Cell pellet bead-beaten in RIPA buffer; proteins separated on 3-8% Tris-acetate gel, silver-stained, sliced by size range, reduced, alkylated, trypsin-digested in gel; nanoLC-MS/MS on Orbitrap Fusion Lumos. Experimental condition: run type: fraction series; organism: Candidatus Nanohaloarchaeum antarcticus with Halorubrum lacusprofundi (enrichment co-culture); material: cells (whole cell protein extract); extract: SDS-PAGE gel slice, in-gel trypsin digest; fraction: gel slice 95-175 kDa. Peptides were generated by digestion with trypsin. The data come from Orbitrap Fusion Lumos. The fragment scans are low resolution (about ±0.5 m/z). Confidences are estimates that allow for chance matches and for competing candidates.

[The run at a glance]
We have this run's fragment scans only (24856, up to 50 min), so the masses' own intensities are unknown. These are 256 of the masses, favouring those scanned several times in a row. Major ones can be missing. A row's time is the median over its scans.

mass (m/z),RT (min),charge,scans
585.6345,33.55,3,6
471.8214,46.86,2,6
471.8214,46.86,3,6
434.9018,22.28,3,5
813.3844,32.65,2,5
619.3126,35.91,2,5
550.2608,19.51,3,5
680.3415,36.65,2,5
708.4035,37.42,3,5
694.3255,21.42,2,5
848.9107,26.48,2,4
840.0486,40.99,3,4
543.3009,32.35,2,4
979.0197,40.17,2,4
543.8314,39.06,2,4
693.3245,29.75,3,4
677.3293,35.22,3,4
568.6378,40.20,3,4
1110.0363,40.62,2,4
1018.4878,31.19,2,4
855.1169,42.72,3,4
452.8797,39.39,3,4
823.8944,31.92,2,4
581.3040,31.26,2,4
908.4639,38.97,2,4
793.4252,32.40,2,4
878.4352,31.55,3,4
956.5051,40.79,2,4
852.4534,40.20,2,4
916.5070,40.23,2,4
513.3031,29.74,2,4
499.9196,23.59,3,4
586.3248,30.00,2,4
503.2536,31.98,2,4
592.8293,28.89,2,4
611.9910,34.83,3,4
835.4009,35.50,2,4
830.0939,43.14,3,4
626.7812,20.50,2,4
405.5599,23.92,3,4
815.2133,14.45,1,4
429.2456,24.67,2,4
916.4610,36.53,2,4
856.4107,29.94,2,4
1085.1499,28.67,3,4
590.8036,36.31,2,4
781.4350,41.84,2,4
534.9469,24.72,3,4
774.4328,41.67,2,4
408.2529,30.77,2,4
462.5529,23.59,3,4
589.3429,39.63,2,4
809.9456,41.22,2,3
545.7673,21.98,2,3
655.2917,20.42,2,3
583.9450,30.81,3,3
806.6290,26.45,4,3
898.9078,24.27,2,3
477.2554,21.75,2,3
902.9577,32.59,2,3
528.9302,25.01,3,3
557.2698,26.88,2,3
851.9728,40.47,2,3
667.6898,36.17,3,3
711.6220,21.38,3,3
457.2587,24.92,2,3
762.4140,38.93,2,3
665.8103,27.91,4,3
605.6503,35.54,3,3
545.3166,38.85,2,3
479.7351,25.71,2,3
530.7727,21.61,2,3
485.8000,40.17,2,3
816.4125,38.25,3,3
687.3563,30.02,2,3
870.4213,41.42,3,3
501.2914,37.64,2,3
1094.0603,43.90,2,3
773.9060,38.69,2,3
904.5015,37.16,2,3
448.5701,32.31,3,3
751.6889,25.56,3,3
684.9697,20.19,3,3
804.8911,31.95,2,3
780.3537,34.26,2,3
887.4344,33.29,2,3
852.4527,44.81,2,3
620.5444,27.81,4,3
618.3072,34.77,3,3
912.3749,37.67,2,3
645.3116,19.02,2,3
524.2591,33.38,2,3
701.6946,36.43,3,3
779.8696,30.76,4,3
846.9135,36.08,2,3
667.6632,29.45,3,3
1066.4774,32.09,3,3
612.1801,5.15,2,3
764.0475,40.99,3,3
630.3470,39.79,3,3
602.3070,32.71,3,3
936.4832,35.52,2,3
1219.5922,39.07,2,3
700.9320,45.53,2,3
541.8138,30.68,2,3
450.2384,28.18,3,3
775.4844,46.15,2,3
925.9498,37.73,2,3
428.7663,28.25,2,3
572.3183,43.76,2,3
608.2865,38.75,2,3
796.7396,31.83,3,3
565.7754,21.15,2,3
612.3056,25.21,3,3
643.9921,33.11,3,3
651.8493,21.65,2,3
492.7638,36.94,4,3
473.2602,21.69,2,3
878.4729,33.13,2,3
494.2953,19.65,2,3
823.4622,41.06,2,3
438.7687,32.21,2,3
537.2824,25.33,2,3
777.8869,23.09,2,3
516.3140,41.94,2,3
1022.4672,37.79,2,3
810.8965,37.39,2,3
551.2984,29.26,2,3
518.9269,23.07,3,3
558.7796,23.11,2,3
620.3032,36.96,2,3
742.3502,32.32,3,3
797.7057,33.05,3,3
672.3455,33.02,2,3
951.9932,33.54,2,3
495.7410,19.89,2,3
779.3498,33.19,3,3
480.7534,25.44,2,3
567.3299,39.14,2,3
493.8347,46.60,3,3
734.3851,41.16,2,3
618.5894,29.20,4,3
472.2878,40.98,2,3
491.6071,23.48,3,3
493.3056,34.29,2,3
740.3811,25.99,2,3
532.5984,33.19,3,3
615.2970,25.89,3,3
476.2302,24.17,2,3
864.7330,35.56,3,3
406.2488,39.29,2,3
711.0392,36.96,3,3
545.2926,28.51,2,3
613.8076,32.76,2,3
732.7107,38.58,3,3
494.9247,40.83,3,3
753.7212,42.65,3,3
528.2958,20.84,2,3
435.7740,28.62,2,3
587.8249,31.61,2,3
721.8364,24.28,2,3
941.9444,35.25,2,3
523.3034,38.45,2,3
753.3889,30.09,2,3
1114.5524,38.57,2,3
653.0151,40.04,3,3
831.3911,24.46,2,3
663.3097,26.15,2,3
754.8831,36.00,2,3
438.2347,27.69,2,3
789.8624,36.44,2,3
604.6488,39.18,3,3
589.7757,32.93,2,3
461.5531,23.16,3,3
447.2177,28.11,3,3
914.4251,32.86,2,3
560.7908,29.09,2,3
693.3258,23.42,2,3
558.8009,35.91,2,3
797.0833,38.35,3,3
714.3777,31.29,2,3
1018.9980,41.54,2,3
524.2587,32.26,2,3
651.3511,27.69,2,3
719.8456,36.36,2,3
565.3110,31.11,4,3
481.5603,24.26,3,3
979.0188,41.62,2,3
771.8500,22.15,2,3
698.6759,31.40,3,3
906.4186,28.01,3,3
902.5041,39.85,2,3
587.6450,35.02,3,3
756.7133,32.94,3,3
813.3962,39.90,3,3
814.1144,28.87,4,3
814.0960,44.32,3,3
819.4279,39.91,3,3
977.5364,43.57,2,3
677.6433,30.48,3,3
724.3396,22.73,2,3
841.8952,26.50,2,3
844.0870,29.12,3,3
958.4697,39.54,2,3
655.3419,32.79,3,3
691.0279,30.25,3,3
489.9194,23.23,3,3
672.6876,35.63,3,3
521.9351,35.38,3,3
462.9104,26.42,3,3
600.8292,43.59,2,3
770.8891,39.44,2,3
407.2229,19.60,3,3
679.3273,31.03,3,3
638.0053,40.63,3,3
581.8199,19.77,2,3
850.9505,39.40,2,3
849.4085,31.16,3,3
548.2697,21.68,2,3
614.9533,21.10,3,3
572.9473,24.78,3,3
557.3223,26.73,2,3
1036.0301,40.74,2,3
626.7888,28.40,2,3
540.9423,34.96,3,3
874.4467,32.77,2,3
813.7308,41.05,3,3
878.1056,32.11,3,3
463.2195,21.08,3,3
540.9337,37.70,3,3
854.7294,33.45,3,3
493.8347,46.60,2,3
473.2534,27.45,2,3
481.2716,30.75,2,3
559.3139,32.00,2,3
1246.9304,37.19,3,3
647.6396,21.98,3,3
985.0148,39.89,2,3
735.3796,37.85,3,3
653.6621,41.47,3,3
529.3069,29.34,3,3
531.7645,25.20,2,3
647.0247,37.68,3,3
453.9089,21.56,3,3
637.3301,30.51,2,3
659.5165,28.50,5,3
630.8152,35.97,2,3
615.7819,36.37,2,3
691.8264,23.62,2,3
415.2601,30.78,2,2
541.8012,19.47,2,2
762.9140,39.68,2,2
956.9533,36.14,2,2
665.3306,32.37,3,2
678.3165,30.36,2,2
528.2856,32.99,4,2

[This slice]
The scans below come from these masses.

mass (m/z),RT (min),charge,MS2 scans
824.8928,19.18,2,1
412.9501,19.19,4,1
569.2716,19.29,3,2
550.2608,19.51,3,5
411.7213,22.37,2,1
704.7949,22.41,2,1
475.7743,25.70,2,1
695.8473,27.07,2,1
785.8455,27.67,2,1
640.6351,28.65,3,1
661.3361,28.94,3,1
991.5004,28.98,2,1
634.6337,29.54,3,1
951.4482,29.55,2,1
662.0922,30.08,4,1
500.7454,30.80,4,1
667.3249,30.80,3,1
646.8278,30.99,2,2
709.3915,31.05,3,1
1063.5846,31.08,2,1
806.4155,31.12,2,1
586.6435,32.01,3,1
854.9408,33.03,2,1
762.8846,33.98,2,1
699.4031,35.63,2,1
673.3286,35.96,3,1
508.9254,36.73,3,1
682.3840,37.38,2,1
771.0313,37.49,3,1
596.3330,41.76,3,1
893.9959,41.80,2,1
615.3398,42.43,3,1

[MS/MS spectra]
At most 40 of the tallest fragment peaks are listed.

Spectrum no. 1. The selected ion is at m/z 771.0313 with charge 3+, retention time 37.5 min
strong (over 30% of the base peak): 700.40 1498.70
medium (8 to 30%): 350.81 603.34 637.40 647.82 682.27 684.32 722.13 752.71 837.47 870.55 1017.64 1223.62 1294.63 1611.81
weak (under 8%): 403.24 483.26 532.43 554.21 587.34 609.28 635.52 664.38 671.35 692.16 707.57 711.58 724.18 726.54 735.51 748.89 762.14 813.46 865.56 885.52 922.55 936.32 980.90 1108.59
Plausible peptides:
1. GDDVLHPMGWDAFGLPAENAAK, 99%
Ion assignments: 350.81 is y7²⁺, 403.24 is y4, 532.43 is y5, 603.34 is y6, 609.28 is a6, 637.40 is b6, 647.82 is b12²⁺, 700.40 is y7, 724.18 is y14²⁺, 813.46 is y8, 837.47 is a8, 865.56 is b8, 870.55 is y9, 922.55 is b9, 1017.64 is y10, 1108.59 is b10, 1223.62 is b11, 1294.63 is b12, 1498.70 is b14, 1611.81 is b15

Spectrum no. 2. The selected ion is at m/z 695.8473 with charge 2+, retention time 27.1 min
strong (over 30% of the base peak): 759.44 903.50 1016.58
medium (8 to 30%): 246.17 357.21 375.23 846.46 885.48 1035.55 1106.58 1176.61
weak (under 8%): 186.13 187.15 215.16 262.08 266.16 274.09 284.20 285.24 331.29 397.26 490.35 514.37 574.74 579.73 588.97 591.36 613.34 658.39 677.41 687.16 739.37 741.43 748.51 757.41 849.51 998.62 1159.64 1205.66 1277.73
Plausible peptides:
1. LTC(cam)IGSPATDEVK, 99%
Ion assignments: 215.16 is b2, 246.17 is y2, 357.21 is b3-H2O, 375.23 is b3 or y3, 490.35 is y4, 588.97 is y11²⁺, 591.36 is y5, 741.43 is y7-H2O, 759.44 is y7, 846.46 is y8, 885.48 is y9-H2O, 903.50 is y9, 1016.58 is y10, 1159.64 is y11-NH3, 1176.61 is y11, 1277.73 is y12

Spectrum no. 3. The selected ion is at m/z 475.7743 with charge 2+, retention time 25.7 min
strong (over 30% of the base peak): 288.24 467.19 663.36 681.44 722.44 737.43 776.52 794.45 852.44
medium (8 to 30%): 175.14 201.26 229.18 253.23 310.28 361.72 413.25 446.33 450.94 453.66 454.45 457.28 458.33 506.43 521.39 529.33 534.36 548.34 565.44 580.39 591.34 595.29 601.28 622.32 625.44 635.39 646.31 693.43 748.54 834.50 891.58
Plausible peptides:
1. RTIYELR, 99%
Ion assignments: 175.14 is y1, 288.24 is y2, 467.19 is prec-H2O²⁺, 534.36 is b4, 580.39 is y4, 635.39 is a5, 646.31 is b5-NH3, 663.36 is b5, 693.43 is y5, 776.52 is b6, 794.45 is y6

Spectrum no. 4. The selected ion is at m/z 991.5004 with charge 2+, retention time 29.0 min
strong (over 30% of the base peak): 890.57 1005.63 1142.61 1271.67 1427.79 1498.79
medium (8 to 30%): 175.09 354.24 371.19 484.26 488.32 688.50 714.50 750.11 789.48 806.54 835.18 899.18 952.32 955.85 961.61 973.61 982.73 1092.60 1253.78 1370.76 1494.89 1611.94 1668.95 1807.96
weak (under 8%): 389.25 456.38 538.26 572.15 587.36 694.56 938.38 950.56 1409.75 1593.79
Plausible peptides:
1. ANQGLAGVEHDTTTVVVDR, 99%
Ion assignments: 175.09 is y1, 354.24 is b4-NH3, 371.19 is b4, 389.25 is y3, 456.38 is a5, 484.26 is b5, 488.32 is y4, 538.26 is b6-NH3, 572.15 is y10²⁺, 587.36 is y5, 688.50 is y6, 694.56 is b8-NH3, 714.50 is y13²⁺, 750.11 is y14²⁺, 789.48 is y7, 806.54 is y15²⁺, 835.18 is y16²⁺, 890.57 is y8, 899.18 is y17²⁺, 955.85 is y18²⁺, 982.73 is prec-H2O²⁺, 1005.63 is y9, 1092.60 is b11, 1142.61 is y10, 1253.78 is y11-H2O, 1271.67 is y11, 1370.76 is y12, 1409.75 is y13-H2O, 1427.79 is y13, 1494.89 is b15, 1498.79 is y14, 1593.79 is b16, 1611.94 is y15, 1668.95 is y16, 1807.96 is b18

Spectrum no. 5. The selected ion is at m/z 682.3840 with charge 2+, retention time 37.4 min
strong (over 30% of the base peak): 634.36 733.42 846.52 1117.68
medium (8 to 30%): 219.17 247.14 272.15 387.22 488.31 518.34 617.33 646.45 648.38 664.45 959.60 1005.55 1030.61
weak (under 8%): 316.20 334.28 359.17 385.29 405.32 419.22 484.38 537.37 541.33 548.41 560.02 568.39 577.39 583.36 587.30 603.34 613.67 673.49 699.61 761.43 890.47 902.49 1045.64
Plausible peptides:
1. FVSALIVPNFEK, 99%
Ion assignments: 219.17 is a2, 247.14 is b2, 316.20 is b3-H2O, 334.28 is b3, 387.22 is b4-H2O, 518.34 is b5, 537.37 is y4, 603.34 is a6, 617.33 is y5-NH3, 634.36 is y5, 673.49 is prec-H2O²⁺, 733.42 is y6, 846.52 is y7, 959.60 is y8, 1030.61 is y9, 1117.68 is y10

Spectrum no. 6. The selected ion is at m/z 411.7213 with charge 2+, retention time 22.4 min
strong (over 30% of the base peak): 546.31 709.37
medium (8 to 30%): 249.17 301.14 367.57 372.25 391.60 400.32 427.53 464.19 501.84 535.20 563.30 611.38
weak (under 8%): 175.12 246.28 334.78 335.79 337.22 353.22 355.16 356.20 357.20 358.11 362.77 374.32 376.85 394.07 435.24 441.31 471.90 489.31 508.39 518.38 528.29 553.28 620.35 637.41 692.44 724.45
Plausible peptides:
1. IYGDQVK, 95%
Ion assignments: 246.28 is y2, 249.17 is a2, 357.20 is y3-NH3, 374.32 is y3, 489.31 is y4, 528.29 is y5-H2O, 546.31 is y5, 692.44 is y6-NH3, 709.37 is y6

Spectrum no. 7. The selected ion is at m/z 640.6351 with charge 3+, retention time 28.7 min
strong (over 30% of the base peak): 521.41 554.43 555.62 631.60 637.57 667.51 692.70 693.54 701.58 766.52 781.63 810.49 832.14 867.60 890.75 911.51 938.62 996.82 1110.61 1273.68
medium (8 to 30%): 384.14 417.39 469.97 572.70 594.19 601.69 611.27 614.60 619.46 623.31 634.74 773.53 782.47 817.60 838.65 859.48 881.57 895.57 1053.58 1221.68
Plausible peptides: unidentified

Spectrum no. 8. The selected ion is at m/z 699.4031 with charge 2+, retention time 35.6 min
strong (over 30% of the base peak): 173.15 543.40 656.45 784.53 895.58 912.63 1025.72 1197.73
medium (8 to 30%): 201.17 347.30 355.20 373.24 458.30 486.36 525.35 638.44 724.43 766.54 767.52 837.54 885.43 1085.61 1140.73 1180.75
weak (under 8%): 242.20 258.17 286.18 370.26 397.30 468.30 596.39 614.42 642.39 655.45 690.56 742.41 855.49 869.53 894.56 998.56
Plausible peptides:
1. SLGDLQQLPVSLK, 99%
Ion assignments: 173.15 is a2, 201.17 is b2, 242.20 is y2-H2O, 258.17 is b3, 347.30 is y3, 355.20 is b4-H2O, 373.24 is b4, 458.30 is a5, 468.30 is b5-H2O, 486.36 is b5, 525.35 is y5-H2O, 543.40 is y5, 596.39 is b6-H2O, 614.42 is b6, 638.44 is y6-H2O, 656.45 is y6, 690.56 is prec-H2O²⁺, 724.43 is b7-H2O, 742.41 is b7, 766.54 is y7-H2O, 767.52 is y7-NH3, 784.53 is y7, 837.54 is b8-H2O, 855.49 is b8, 894.56 is y8-H2O, 895.58 is y8-NH3, 912.63 is y8, 1025.72 is y9, 1140.73 is y10, 1180.75 is y11-NH3, 1197.73 is y11

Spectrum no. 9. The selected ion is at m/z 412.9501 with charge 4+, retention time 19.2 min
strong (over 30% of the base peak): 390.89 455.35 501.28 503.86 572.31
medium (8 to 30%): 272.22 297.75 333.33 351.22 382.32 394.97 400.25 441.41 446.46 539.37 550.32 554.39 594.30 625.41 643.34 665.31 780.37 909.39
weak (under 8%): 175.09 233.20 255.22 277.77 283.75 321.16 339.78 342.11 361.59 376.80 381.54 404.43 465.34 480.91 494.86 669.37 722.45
Plausible peptides:
1. RGHNEADEPAATQPR, 99%
Ion assignments: 175.09 is y1, 233.20 is b4²⁺, 272.22 is y2, 297.75 is b5²⁺, 333.33 is b6²⁺, 351.22 is b3, 390.89 is b7²⁺, 400.25 is y3, 446.46 is b8-H2O²⁺, 455.35 is b8²⁺, 465.34 is b4, 494.86 is b9-H2O²⁺, 501.28 is y4, 503.86 is b9²⁺, 539.37 is b10²⁺, 554.39 is y5-H2O, 572.31 is y5, 594.30 is b5, 625.41 is b12²⁺, 643.34 is y6, 665.31 is b6, 722.45 is y7-H2O, 780.37 is b7, 909.39 is b8

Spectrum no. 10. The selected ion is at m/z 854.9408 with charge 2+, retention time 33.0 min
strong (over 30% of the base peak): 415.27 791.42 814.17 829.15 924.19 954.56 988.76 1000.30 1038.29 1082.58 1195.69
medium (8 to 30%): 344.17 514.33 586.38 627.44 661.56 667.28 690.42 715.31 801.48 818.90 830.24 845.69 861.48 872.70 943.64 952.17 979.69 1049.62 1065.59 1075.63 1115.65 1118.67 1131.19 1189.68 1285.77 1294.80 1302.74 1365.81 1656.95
Plausible peptides:
1. DDIAVLQYTGGTTGVAK, 90%
Ion assignments: 344.17 is b3, 415.27 is b4, 514.33 is b5, 627.44 is b6, 690.42 is y8, 791.42 is y9, 954.56 is y10, 1065.59 is y11-NH3, 1082.58 is y11, 1115.65 is b11-H2O, 1195.69 is y12, 1294.80 is y13, 1365.81 is y14

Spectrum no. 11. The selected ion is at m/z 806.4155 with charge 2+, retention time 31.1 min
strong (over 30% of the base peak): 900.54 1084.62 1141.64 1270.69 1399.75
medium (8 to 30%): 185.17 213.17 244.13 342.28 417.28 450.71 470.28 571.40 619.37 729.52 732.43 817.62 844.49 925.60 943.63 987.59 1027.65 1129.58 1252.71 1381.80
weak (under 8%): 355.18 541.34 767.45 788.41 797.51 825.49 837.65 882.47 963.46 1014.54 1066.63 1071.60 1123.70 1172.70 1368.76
Plausible peptides:
1. VIEEGPSPALSDELR, 99%
Ion assignments: 185.17 is a2, 213.17 is b2, 342.28 is b3, 417.28 is y3, 450.71 is y8²⁺, 571.40 is y11²⁺, 619.37 is y5, 732.43 is y6, 797.51 is prec-H2O²⁺, 882.47 is y8-H2O, 900.54 is y8, 987.59 is y9, 1066.63 is y10-H2O, 1084.62 is y10, 1123.70 is y11-H2O, 1141.64 is y11, 1252.71 is y12-H2O, 1270.69 is y12, 1381.80 is y13-H2O, 1399.75 is y13

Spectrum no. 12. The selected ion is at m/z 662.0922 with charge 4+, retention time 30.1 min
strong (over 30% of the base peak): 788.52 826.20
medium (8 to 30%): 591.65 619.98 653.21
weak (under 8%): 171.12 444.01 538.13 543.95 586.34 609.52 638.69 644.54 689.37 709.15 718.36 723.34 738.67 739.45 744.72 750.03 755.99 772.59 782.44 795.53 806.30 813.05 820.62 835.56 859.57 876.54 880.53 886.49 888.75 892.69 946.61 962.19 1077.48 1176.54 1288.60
Plausible peptides:
1. AVLPLIREEHAKSDAEYHYFTR, 99%
Ion assignments: 171.12 is b2, 586.34 is y4, 709.15 is y11²⁺, 723.34 is y5, 788.52 is y19³⁺, 813.05 is y13²⁺, 826.20 is y20³⁺, 880.53 is b16²⁺, 886.49 is y6, 892.69 is b8, 962.19 is b17²⁺, 1288.60 is y10

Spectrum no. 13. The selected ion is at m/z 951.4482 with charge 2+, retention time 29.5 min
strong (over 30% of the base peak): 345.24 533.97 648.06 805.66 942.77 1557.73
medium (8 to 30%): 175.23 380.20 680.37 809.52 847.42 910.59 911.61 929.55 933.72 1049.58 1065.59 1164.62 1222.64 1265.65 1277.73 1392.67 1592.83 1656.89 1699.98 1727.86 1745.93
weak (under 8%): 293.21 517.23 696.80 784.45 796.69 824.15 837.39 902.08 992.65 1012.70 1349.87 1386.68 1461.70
Plausible peptides:
1. YESIDLDRTEYGDVAR, 99%
Ion assignments: 175.23 is y1, 293.21 is b2, 345.24 is y3, 380.20 is b3, 517.23 is y5, 533.97 is y9²⁺, 648.06 is y11²⁺, 680.37 is y6, 796.69 is y14-H2O²⁺, 805.66 is y14²⁺, 809.52 is y7, 910.59 is y8, 942.77 is prec-H2O²⁺, 992.65 is b8, 1049.58 is y9-NH3, 1065.59 is a9, 1164.62 is y10-NH3, 1222.64 is b10, 1277.73 is y11-NH3, 1392.67 is y12-NH3, 1557.73 is b13, 1592.83 is y14-NH3, 1656.89 is b14, 1727.86 is b15

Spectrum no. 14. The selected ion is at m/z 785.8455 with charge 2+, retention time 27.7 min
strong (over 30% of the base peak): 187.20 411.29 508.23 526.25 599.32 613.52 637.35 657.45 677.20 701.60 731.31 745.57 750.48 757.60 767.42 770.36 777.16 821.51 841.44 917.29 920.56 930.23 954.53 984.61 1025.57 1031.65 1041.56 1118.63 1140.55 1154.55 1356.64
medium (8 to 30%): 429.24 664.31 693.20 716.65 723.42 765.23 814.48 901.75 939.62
Plausible peptides: unknown

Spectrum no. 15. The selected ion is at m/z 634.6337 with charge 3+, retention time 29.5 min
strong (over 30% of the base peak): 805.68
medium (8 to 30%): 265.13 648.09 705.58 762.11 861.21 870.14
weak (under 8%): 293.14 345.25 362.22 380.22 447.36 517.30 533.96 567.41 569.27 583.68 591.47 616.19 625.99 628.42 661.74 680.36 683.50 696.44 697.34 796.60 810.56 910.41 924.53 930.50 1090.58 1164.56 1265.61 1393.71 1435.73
The same neutral mass as scan 13, in a different charge state and at about the same time. Recurring here: scan 13's b3, y3, y5, y6, y8, y9²⁺, y11²⁺ and y14²⁺.
Plausible peptides:
1. YESIDLDRTEYGDVAR, 99%
Ion assignments: 265.13 is a2, 293.14 is b2, 345.25 is y3, 362.22 is b3-H2O, 380.22 is b3, 517.30 is y5, 533.96 is y9²⁺, 591.47 is y10²⁺, 648.09 is y11²⁺, 680.36 is y6, 696.44 is y12-H2O²⁺, 705.58 is y12²⁺, 762.11 is y13²⁺, 796.60 is y14-H2O²⁺, 805.68 is y14²⁺, 861.21 is y15-H2O²⁺, 870.14 is y15²⁺, 910.41 is y8

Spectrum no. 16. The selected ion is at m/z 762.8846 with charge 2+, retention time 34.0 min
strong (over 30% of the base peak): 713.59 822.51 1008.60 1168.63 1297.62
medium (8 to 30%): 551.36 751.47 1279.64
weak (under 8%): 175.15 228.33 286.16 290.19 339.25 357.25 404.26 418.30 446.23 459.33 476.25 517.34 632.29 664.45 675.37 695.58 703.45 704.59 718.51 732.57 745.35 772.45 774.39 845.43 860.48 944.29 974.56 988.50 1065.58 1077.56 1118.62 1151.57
Plausible peptides:
1. VKEC(cam)WASLFTQR, 99%
Ion assignments: 175.15 is y1, 228.33 is b2, 286.16 is y2-NH3, 339.25 is b3-H2O, 357.25 is b3, 404.26 is y3, 517.34 is b4, 551.36 is y4, 664.45 is y5, 675.37 is a5, 703.45 is b5, 704.59 is b5 iso1, 713.59 is y11²⁺, 751.47 is y6, 774.39 is b6, 822.51 is y7, 974.56 is b8, 1008.60 is y8, 1151.57 is y9-NH3, 1168.63 is y9, 1279.64 is y10-H2O, 1297.62 is y10

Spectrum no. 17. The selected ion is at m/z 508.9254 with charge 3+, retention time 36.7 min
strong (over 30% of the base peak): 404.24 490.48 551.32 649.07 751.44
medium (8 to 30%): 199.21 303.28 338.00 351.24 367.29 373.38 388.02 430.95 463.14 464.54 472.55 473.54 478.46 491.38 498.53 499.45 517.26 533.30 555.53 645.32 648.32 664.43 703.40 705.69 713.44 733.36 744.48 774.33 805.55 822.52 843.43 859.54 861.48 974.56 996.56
The same neutral mass as scan 16, in a different charge state, but 3 min later. Shared peaks include that scan's b6, b8, y3, y4, y5, y6, y7 and y11²⁺.
Plausible peptides:
1. VKEC(cam)WASLFTQR, 99%
Ion assignments: 303.28 is y2, 367.29 is y6-H2O²⁺, 388.02 is b6²⁺, 404.24 is y3, 517.26 is b4, 533.30 is y4-H2O, 551.32 is y4, 649.07 is y10²⁺, 664.43 is y5, 703.40 is b5, 713.44 is y11²⁺, 751.44 is y6, 774.33 is b6, 822.52 is y7, 843.43 is b7-H2O, 861.48 is b7, 974.56 is b8

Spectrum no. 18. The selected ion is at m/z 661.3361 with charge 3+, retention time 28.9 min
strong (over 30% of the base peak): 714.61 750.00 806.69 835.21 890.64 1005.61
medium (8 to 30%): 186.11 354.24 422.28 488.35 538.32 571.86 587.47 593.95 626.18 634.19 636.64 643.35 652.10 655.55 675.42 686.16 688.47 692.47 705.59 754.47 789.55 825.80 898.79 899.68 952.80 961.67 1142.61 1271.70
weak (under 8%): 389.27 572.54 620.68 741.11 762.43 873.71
The same neutral mass as scan 4, at another charge and at about the same time. Shared peaks include that scan's y9, y10, y10²⁺, y11, y13²⁺, y14²⁺, y15²⁺ and y16²⁺.
Plausible peptides:
1. ANQGLAGVEHDTTTVVVDR, 99%
Ion assignments: 186.11 is b2, 354.24 is b4-NH3, 389.27 is y3, 488.35 is y4, 571.86 is y10²⁺, 587.47 is y5, 636.64 is y11²⁺, 655.55 is prec-H2O³⁺, 686.16 is y12²⁺, 688.47 is y6, 705.59 is y13-H2O²⁺, 714.61 is y13²⁺, 741.11 is y14-H2O²⁺, 750.00 is y14²⁺, 789.55 is y7, 806.69 is y15²⁺, 835.21 is y16²⁺, 873.71 is y8-NH3, 890.64 is y8, 1005.61 is y9, 1142.61 is y10, 1271.70 is y11

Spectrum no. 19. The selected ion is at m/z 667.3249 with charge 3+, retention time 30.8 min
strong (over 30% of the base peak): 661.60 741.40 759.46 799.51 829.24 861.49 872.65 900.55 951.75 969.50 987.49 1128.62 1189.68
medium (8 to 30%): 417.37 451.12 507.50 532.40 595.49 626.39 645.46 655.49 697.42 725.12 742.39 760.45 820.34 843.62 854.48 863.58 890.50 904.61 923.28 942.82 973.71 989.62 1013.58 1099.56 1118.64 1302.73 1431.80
Plausible peptides:
1. EGKDVDDIDITGFEYKR, 99%
Ion assignments: 451.12 is y7²⁺, 507.50 is y8²⁺, 595.49 is y4, 626.39 is b6-H2O, 661.60 is prec-H2O³⁺, 741.40 is b7-H2O, 759.46 is b7, 760.45 is b7 iso1, 799.51 is y6, 843.62 is y14²⁺, 854.48 is b8-H2O, 900.55 is y7, 904.61 is b16-H2O²⁺, 969.50 is b9-H2O, 987.49 is b9, 1013.58 is y8, 1128.62 is y9

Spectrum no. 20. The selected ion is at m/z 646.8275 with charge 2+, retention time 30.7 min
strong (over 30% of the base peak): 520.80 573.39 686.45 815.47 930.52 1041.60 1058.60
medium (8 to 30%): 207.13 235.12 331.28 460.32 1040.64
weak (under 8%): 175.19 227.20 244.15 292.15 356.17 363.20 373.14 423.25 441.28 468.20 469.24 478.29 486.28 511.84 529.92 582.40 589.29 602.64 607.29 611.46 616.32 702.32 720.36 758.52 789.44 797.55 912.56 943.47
Plausible peptides:
1. AYQDELIEGVR, 99%
Ion assignments: 175.19 is y1, 207.13 is a2, 235.12 is b2, 331.28 is y3, 363.20 is b3, 460.32 is y4, 478.29 is b4, 520.80 is y9-H2O²⁺, 529.92 is y9²⁺, 573.39 is y5, 589.29 is b5-H2O, 607.29 is b5, 611.46 is y10²⁺, 686.45 is y6, 702.32 is b6-H2O, 720.36 is b6, 797.55 is y7-H2O, 815.47 is y7, 912.56 is y8-H2O, 930.52 is y8, 1040.64 is y9-H2O, 1041.60 is y9-NH3, 1058.60 is y9

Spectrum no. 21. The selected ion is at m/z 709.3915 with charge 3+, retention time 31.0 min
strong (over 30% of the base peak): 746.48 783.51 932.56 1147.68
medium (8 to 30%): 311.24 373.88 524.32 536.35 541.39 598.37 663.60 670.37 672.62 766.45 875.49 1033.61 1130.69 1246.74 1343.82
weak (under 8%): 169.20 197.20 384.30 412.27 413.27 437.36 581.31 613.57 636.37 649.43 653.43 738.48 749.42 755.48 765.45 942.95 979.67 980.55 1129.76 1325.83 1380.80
Plausible peptides:
1. IEKNQGIPVNTGEPIVVYR, 99%
Ion assignments: 373.88 is y6²⁺, 437.36 is y3, 536.35 is y4, 649.43 is y5, 653.43 is b6-NH3, 663.60 is y12-H2O²⁺, 670.37 is b6, 672.62 is y12²⁺, 746.48 is y6, 755.48 is a7, 765.45 is b7-H2O, 766.45 is b7-NH3, 783.51 is b7, 875.49 is y7, 932.56 is y8, 979.67 is b9, 1033.61 is y9, 1130.69 is y10-NH3, 1147.68 is y10, 1246.74 is y11, 1325.83 is y12-H2O, 1343.82 is y12, 1380.80 is b13

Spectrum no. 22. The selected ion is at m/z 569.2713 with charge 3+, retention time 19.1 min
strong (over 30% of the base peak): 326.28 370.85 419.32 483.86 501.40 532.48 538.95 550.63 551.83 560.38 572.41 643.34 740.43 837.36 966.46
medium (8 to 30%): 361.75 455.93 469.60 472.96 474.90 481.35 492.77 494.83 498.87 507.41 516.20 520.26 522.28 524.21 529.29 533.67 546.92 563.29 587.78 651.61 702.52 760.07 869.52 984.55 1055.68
Plausible peptides:
1. (cam)-RGHNEADEPAATQPR, 35%
2. RGH(cam)NEADEPAATQPR, 30%
3. RGHNE(cam)ADEPAATQPR, 5%
These differ only in where the modification sits.
Ion assignments, assuming the first: 326.28 is b5²⁺, 361.75 is b6²⁺ or y7-H2O²⁺, 370.85 is y7²⁺, 419.32 is b7²⁺, 474.90 is b8-H2O²⁺, 483.86 is b8²⁺, 492.77 is y9²⁺, 501.40 is y4, 522.28 is b4, 532.48 is b9²⁺, 563.29 is prec-H2O³⁺, 572.41 is y5, 643.34 is y6, 740.43 is y7, 837.36 is b7, 869.52 is y8, 966.46 is b8, 984.55 is y9, 1055.68 is y10

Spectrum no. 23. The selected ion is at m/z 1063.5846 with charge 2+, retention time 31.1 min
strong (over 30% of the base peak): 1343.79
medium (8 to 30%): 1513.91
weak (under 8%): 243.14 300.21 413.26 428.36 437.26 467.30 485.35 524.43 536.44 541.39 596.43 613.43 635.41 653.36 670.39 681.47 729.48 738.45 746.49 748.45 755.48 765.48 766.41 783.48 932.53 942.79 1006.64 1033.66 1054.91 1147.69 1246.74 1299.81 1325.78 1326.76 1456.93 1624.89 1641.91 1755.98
Same neutral mass as scan 21, at another charge and at about the same time. The peaks in common include that scan's b7, y3, y4, y6, y8, y9, y10 and y12.
Plausible peptides:
1. IEKNQGIPVNTGEPIVVYR, 99%
Ion assignments: 243.14 is b2, 437.26 is y3, 467.30 is b4-H2O, 485.35 is b4, 536.44 is y4, 596.43 is b5-NH3, 613.43 is b5, 653.36 is b6-NH3, 670.39 is b6, 746.49 is y6, 755.48 is a7, 765.48 is b7-H2O, 766.41 is b7-NH3, 783.48 is b7, 932.53 is y8, 942.79 is y17²⁺, 1033.66 is y9, 1147.69 is y10, 1325.78 is y12-H2O, 1343.79 is y12, 1456.93 is y13, 1513.91 is y14, 1624.89 is y15-NH3, 1641.91 is y15, 1755.98 is y16

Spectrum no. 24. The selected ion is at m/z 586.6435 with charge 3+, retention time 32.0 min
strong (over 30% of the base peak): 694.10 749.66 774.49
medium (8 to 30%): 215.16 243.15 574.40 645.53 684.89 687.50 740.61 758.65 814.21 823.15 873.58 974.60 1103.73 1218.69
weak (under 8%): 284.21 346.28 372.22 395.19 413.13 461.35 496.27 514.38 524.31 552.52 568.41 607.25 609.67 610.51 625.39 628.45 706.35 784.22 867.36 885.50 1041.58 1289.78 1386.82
Plausible peptides:
1. LEEPADETVSLLDKAK, 99%
Ion assignments: 215.16 is a2, 243.15 is b2, 346.28 is y3, 372.22 is b3, 461.35 is y4, 552.52 is y10²⁺, 574.40 is y5, 645.53 is y12²⁺, 684.89 is y13-H2O²⁺, 687.50 is y6, 694.10 is y13²⁺, 749.66 is y14-H2O²⁺, 758.65 is y14²⁺, 774.49 is y7, 814.21 is y15-H2O²⁺, 823.15 is y15²⁺, 867.36 is b8-H2O, 873.58 is y8, 885.50 is b8, 974.60 is y9, 1103.73 is y10, 1218.69 is y11, 1289.78 is y12, 1386.82 is y13

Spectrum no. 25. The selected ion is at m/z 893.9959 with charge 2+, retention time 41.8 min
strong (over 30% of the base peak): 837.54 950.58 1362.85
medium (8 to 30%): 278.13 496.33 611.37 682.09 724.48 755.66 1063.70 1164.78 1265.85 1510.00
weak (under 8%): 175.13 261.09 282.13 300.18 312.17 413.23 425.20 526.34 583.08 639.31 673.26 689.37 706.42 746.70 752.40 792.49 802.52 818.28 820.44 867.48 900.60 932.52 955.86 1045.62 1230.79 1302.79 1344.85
Plausible peptides:
1. YNFPTTILLLDALHR, 99%
Ion assignments: 175.13 is y1, 261.09 is b2-NH3, 278.13 is b2, 312.17 is y2, 425.20 is b3, 496.33 is y4, 583.08 is y10²⁺, 611.37 is y5, 682.09 is y12²⁺, 724.48 is y6 or b6, 755.66 is y13²⁺, 837.54 is y7, 932.52 is b8-H2O, 950.58 is y8 or b8, 1063.70 is y9, 1164.78 is y10, 1265.85 is y11, 1362.85 is y12, 1510.00 is y13

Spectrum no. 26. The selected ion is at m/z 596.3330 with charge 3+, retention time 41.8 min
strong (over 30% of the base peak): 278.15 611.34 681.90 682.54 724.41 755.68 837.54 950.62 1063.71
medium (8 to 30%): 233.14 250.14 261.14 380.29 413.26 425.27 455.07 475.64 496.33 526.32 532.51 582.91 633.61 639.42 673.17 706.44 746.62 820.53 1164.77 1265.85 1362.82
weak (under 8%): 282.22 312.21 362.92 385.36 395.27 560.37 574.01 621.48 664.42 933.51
Same neutral mass as scan 25, at another charge and at about the same time. Recurring here: scan 25's y4, y5, y7, y9, y10, y10²⁺, y11 and y13²⁺.
Plausible peptides:
1. YNFPTTILLLDALHR, 99%
Ion assignments: 250.14 is a2, 261.14 is b2-NH3, 278.15 is b2, 312.21 is y2, 425.27 is y3 or b3, 455.07 is y12³⁺, 475.64 is b8²⁺ or y8²⁺, 496.33 is y4, 532.51 is y9²⁺ or b9²⁺, 574.01 is y10-H2O²⁺, 582.91 is y10²⁺, 611.34 is y5, 633.61 is y11²⁺, 673.17 is y12-H2O²⁺ or b12-H2O²⁺, 681.90 is b12²⁺ or y12²⁺, 706.44 is y6-H2O or b6-H2O, 724.41 is y6 or b6, 746.62 is y13-H2O²⁺, 755.68 is y13²⁺, 837.54 is y7, 950.62 is y8, 1063.71 is y9, 1164.77 is y10, 1265.85 is y11, 1362.82 is y12 or b12

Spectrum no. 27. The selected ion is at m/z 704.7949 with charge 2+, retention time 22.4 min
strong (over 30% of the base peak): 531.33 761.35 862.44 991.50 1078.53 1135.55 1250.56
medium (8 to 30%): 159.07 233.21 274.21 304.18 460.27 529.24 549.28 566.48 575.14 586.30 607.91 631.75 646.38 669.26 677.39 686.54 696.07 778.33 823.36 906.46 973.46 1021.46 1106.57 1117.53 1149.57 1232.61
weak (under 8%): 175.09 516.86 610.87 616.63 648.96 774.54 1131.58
Plausible peptides:
1. SADGSETDDAGLDR, 99%
Ion assignments: 159.07 is b2, 175.09 is y1, 274.21 is b3, 460.27 is y4, 529.24 is b6-H2O, 531.33 is y5, 646.38 is y6, 696.07 is prec-H2O²⁺, 761.35 is y7, 862.44 is y8, 973.46 is y9-H2O, 991.50 is y9, 1078.53 is y10, 1117.53 is y11-H2O, 1135.55 is y11, 1232.61 is y12-H2O, 1250.56 is y12

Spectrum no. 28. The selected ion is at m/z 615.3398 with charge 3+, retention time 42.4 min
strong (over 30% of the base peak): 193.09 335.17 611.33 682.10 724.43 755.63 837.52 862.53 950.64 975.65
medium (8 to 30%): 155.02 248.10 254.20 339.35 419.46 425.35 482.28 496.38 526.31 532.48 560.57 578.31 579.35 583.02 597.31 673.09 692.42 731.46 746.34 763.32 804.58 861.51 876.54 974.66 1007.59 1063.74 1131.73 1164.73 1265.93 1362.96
Compared with scan 25, this peptide measures about 57.02 Da heavier. Recurring here: that scan's y7, y9, y10, y10²⁺, y11, y12, y12²⁺ and y13²⁺. Moved by the same mass: scan 25's b2 to 335.17, b3 to 482.28.
Plausible peptides:
1. (cam)-YNFPTTILLLDALHR, 70%
Ion assignments: 193.09 is a1, 335.17 is b2, 419.46 is y7²⁺, 425.35 is y3, 482.28 is b3, 496.38 is y4, 532.48 is y9²⁺, 583.02 is y10²⁺, 611.33 is y5, 673.09 is y12-H2O²⁺, 682.10 is y12²⁺, 724.43 is y6, 755.63 is y13²⁺, 763.32 is b6-H2O, 837.52 is y7, 876.54 is b7-H2O, 950.64 is y8, 1007.59 is b8, 1063.74 is y9, 1164.73 is y10, 1265.93 is y11, 1362.96 is y12

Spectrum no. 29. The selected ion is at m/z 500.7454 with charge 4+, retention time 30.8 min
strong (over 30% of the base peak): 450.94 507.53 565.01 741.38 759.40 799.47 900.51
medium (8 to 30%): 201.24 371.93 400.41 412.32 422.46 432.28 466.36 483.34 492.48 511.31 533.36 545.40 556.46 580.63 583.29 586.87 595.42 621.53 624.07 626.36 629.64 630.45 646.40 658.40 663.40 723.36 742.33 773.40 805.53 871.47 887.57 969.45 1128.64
The same neutral mass as scan 19, at another charge and at about the same time. The peaks in common include that scan's b7, y4, y6, y7, y7²⁺, y8²⁺ and y9.
Plausible peptides:
1. EGKDVDDIDITGFEYKR, 99%
Ion assignments: 371.93 is y5²⁺, 400.41 is y6²⁺, 412.32 is b4-H2O, 450.94 is y7²⁺, 466.36 is y3, 507.53 is y8²⁺, 511.31 is b5-H2O, 565.01 is y9²⁺, 595.42 is y4, 621.53 is y10²⁺, 626.36 is b6-H2O, 741.38 is b7-H2O, 759.40 is b7, 799.47 is y6, 900.51 is y7, 969.45 is b9-H2O, 1128.64 is y9

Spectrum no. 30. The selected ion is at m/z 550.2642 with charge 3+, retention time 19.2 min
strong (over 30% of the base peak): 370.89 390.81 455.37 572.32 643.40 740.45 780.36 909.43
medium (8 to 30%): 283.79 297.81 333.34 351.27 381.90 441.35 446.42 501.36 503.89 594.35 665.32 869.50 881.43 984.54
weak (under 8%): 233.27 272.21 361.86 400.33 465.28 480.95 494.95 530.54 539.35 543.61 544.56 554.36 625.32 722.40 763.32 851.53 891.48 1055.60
Same neutral mass as scan 9, in a different charge state and at about the same time. Recurring here: that scan's b8²⁺, b9²⁺, b10²⁺, y2, y3, y4, y5 and y6.
Plausible peptides:
1. RGHNEADEPAATQPR, 99%
Ion assignments: 233.27 is b4²⁺, 272.21 is y2, 297.81 is b5²⁺, 333.34 is b6²⁺, 351.27 is b3, 361.86 is y7-H2O²⁺, 370.89 is y7²⁺, 381.90 is b7-H2O²⁺, 390.81 is b7²⁺, 400.33 is y3, 446.42 is b8-H2O²⁺, 455.37 is b8²⁺, 465.28 is b4, 494.95 is b9-H2O²⁺, 501.36 is y4, 503.89 is b9²⁺, 539.35 is b10²⁺, 544.56 is prec-H2O³⁺, 554.36 is y5-H2O, 572.32 is y5, 594.35 is b5, 643.40 is y6, 665.32 is b6, 722.40 is y7-H2O, 740.45 is y7, 763.32 is b7-NH3, 780.36 is b7, 851.53 is y8-H2O, 869.50 is y8, 881.43 is a8, 891.48 is b8-H2O, 909.43 is b8, 984.54 is y9, 1055.60 is y10

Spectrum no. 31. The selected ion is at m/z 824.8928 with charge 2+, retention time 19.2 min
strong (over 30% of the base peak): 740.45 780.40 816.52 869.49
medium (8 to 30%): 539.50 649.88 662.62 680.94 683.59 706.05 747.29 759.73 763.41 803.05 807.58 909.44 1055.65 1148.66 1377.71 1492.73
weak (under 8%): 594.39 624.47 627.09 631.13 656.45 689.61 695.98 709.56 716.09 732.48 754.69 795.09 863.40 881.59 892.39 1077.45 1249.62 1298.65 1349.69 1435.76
The same neutral mass as scan 9, in a different charge state and at about the same time. Shared peaks include that scan's b5, b7, b8 and b10²⁺.
Plausible peptides:
1. RGHNEADEPAATQPR, 99%
Ion assignments: 539.50 is b10²⁺, 594.39 is b5, 649.88 is y12²⁺, 709.56 is y13-H2O²⁺, 740.45 is y7, 747.29 is y14²⁺, 763.41 is b7-NH3, 780.40 is b7, 869.49 is y8, 892.39 is b8-NH3, 909.44 is b8, 1055.65 is y10, 1077.45 is b10, 1148.66 is b11, 1249.62 is b12, 1298.65 is y12, 1349.69 is a13, 1377.71 is b13, 1435.76 is y13, 1492.73 is y14

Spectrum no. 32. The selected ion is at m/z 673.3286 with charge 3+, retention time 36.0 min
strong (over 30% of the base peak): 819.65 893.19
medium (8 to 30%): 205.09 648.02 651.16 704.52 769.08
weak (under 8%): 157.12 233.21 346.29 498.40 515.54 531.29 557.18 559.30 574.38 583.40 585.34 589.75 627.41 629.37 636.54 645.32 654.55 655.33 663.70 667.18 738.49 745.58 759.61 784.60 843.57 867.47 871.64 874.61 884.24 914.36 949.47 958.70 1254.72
Plausible peptides:
1. TMFTELESYRLDAVGER with an M+1 precursor, 99%
Ion assignments: 157.12 is y1-H2O, 205.09 is a2, 233.21 is b2, 531.29 is y5, 574.38 is y10-H2O²⁺, 583.40 is y10²⁺, 629.37 is y6-NH3, 648.02 is y11²⁺, 667.18 is prec-H2O³⁺, 704.52 is y12²⁺, 759.61 is y7, 769.08 is y13²⁺, 819.65 is y14²⁺, 893.19 is y15²⁺, 958.70 is y16²⁺

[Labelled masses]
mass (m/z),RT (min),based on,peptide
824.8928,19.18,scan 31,RGHNEADEPAATQPR
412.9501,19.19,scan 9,RGHNEADEPAATQPR
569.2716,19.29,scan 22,(cam)-RGHNEADEPAATQPR (only a guess)
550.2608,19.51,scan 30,RGHNEADEPAATQPR
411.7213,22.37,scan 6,IYGDQVK
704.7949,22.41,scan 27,SADGSETDDAGLDR
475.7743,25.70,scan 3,RTIYELR
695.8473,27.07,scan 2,LTC(cam)IGSPATDEVK
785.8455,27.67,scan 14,unlabelled
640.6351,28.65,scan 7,unlabelled
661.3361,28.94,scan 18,ANQGLAGVEHDTTTVVVDR
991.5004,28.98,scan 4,ANQGLAGVEHDTTTVVVDR
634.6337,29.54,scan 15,YESIDLDRTEYGDVAR
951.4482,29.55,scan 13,YESIDLDRTEYGDVAR
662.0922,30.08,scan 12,AVLPLIREEHAKSDAEYHYFTR
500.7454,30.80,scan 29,EGKDVDDIDITGFEYKR
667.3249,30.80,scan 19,EGKDVDDIDITGFEYKR
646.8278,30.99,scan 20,AYQDELIEGVR
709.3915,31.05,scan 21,IEKNQGIPVNTGEPIVVYR
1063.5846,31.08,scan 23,IEKNQGIPVNTGEPIVVYR
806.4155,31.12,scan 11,VIEEGPSPALSDELR
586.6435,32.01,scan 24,LEEPADETVSLLDKAK
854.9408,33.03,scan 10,DDIAVLQYTGGTTGVAK
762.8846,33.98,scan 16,VKEC(cam)WASLFTQR
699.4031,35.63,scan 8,SLGDLQQLPVSLK
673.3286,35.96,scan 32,TMFTELESYRLDAVGER with an M+1 precursor
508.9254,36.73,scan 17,VKEC(cam)WASLFTQR
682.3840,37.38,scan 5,FVSALIVPNFEK
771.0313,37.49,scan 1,GDDVLHPMGWDAFGLPAENAAK
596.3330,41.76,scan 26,YNFPTTILLLDALHR
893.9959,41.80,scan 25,YNFPTTILLLDALHR
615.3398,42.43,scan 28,(cam)-YNFPTTILLLDALHR (uncertain)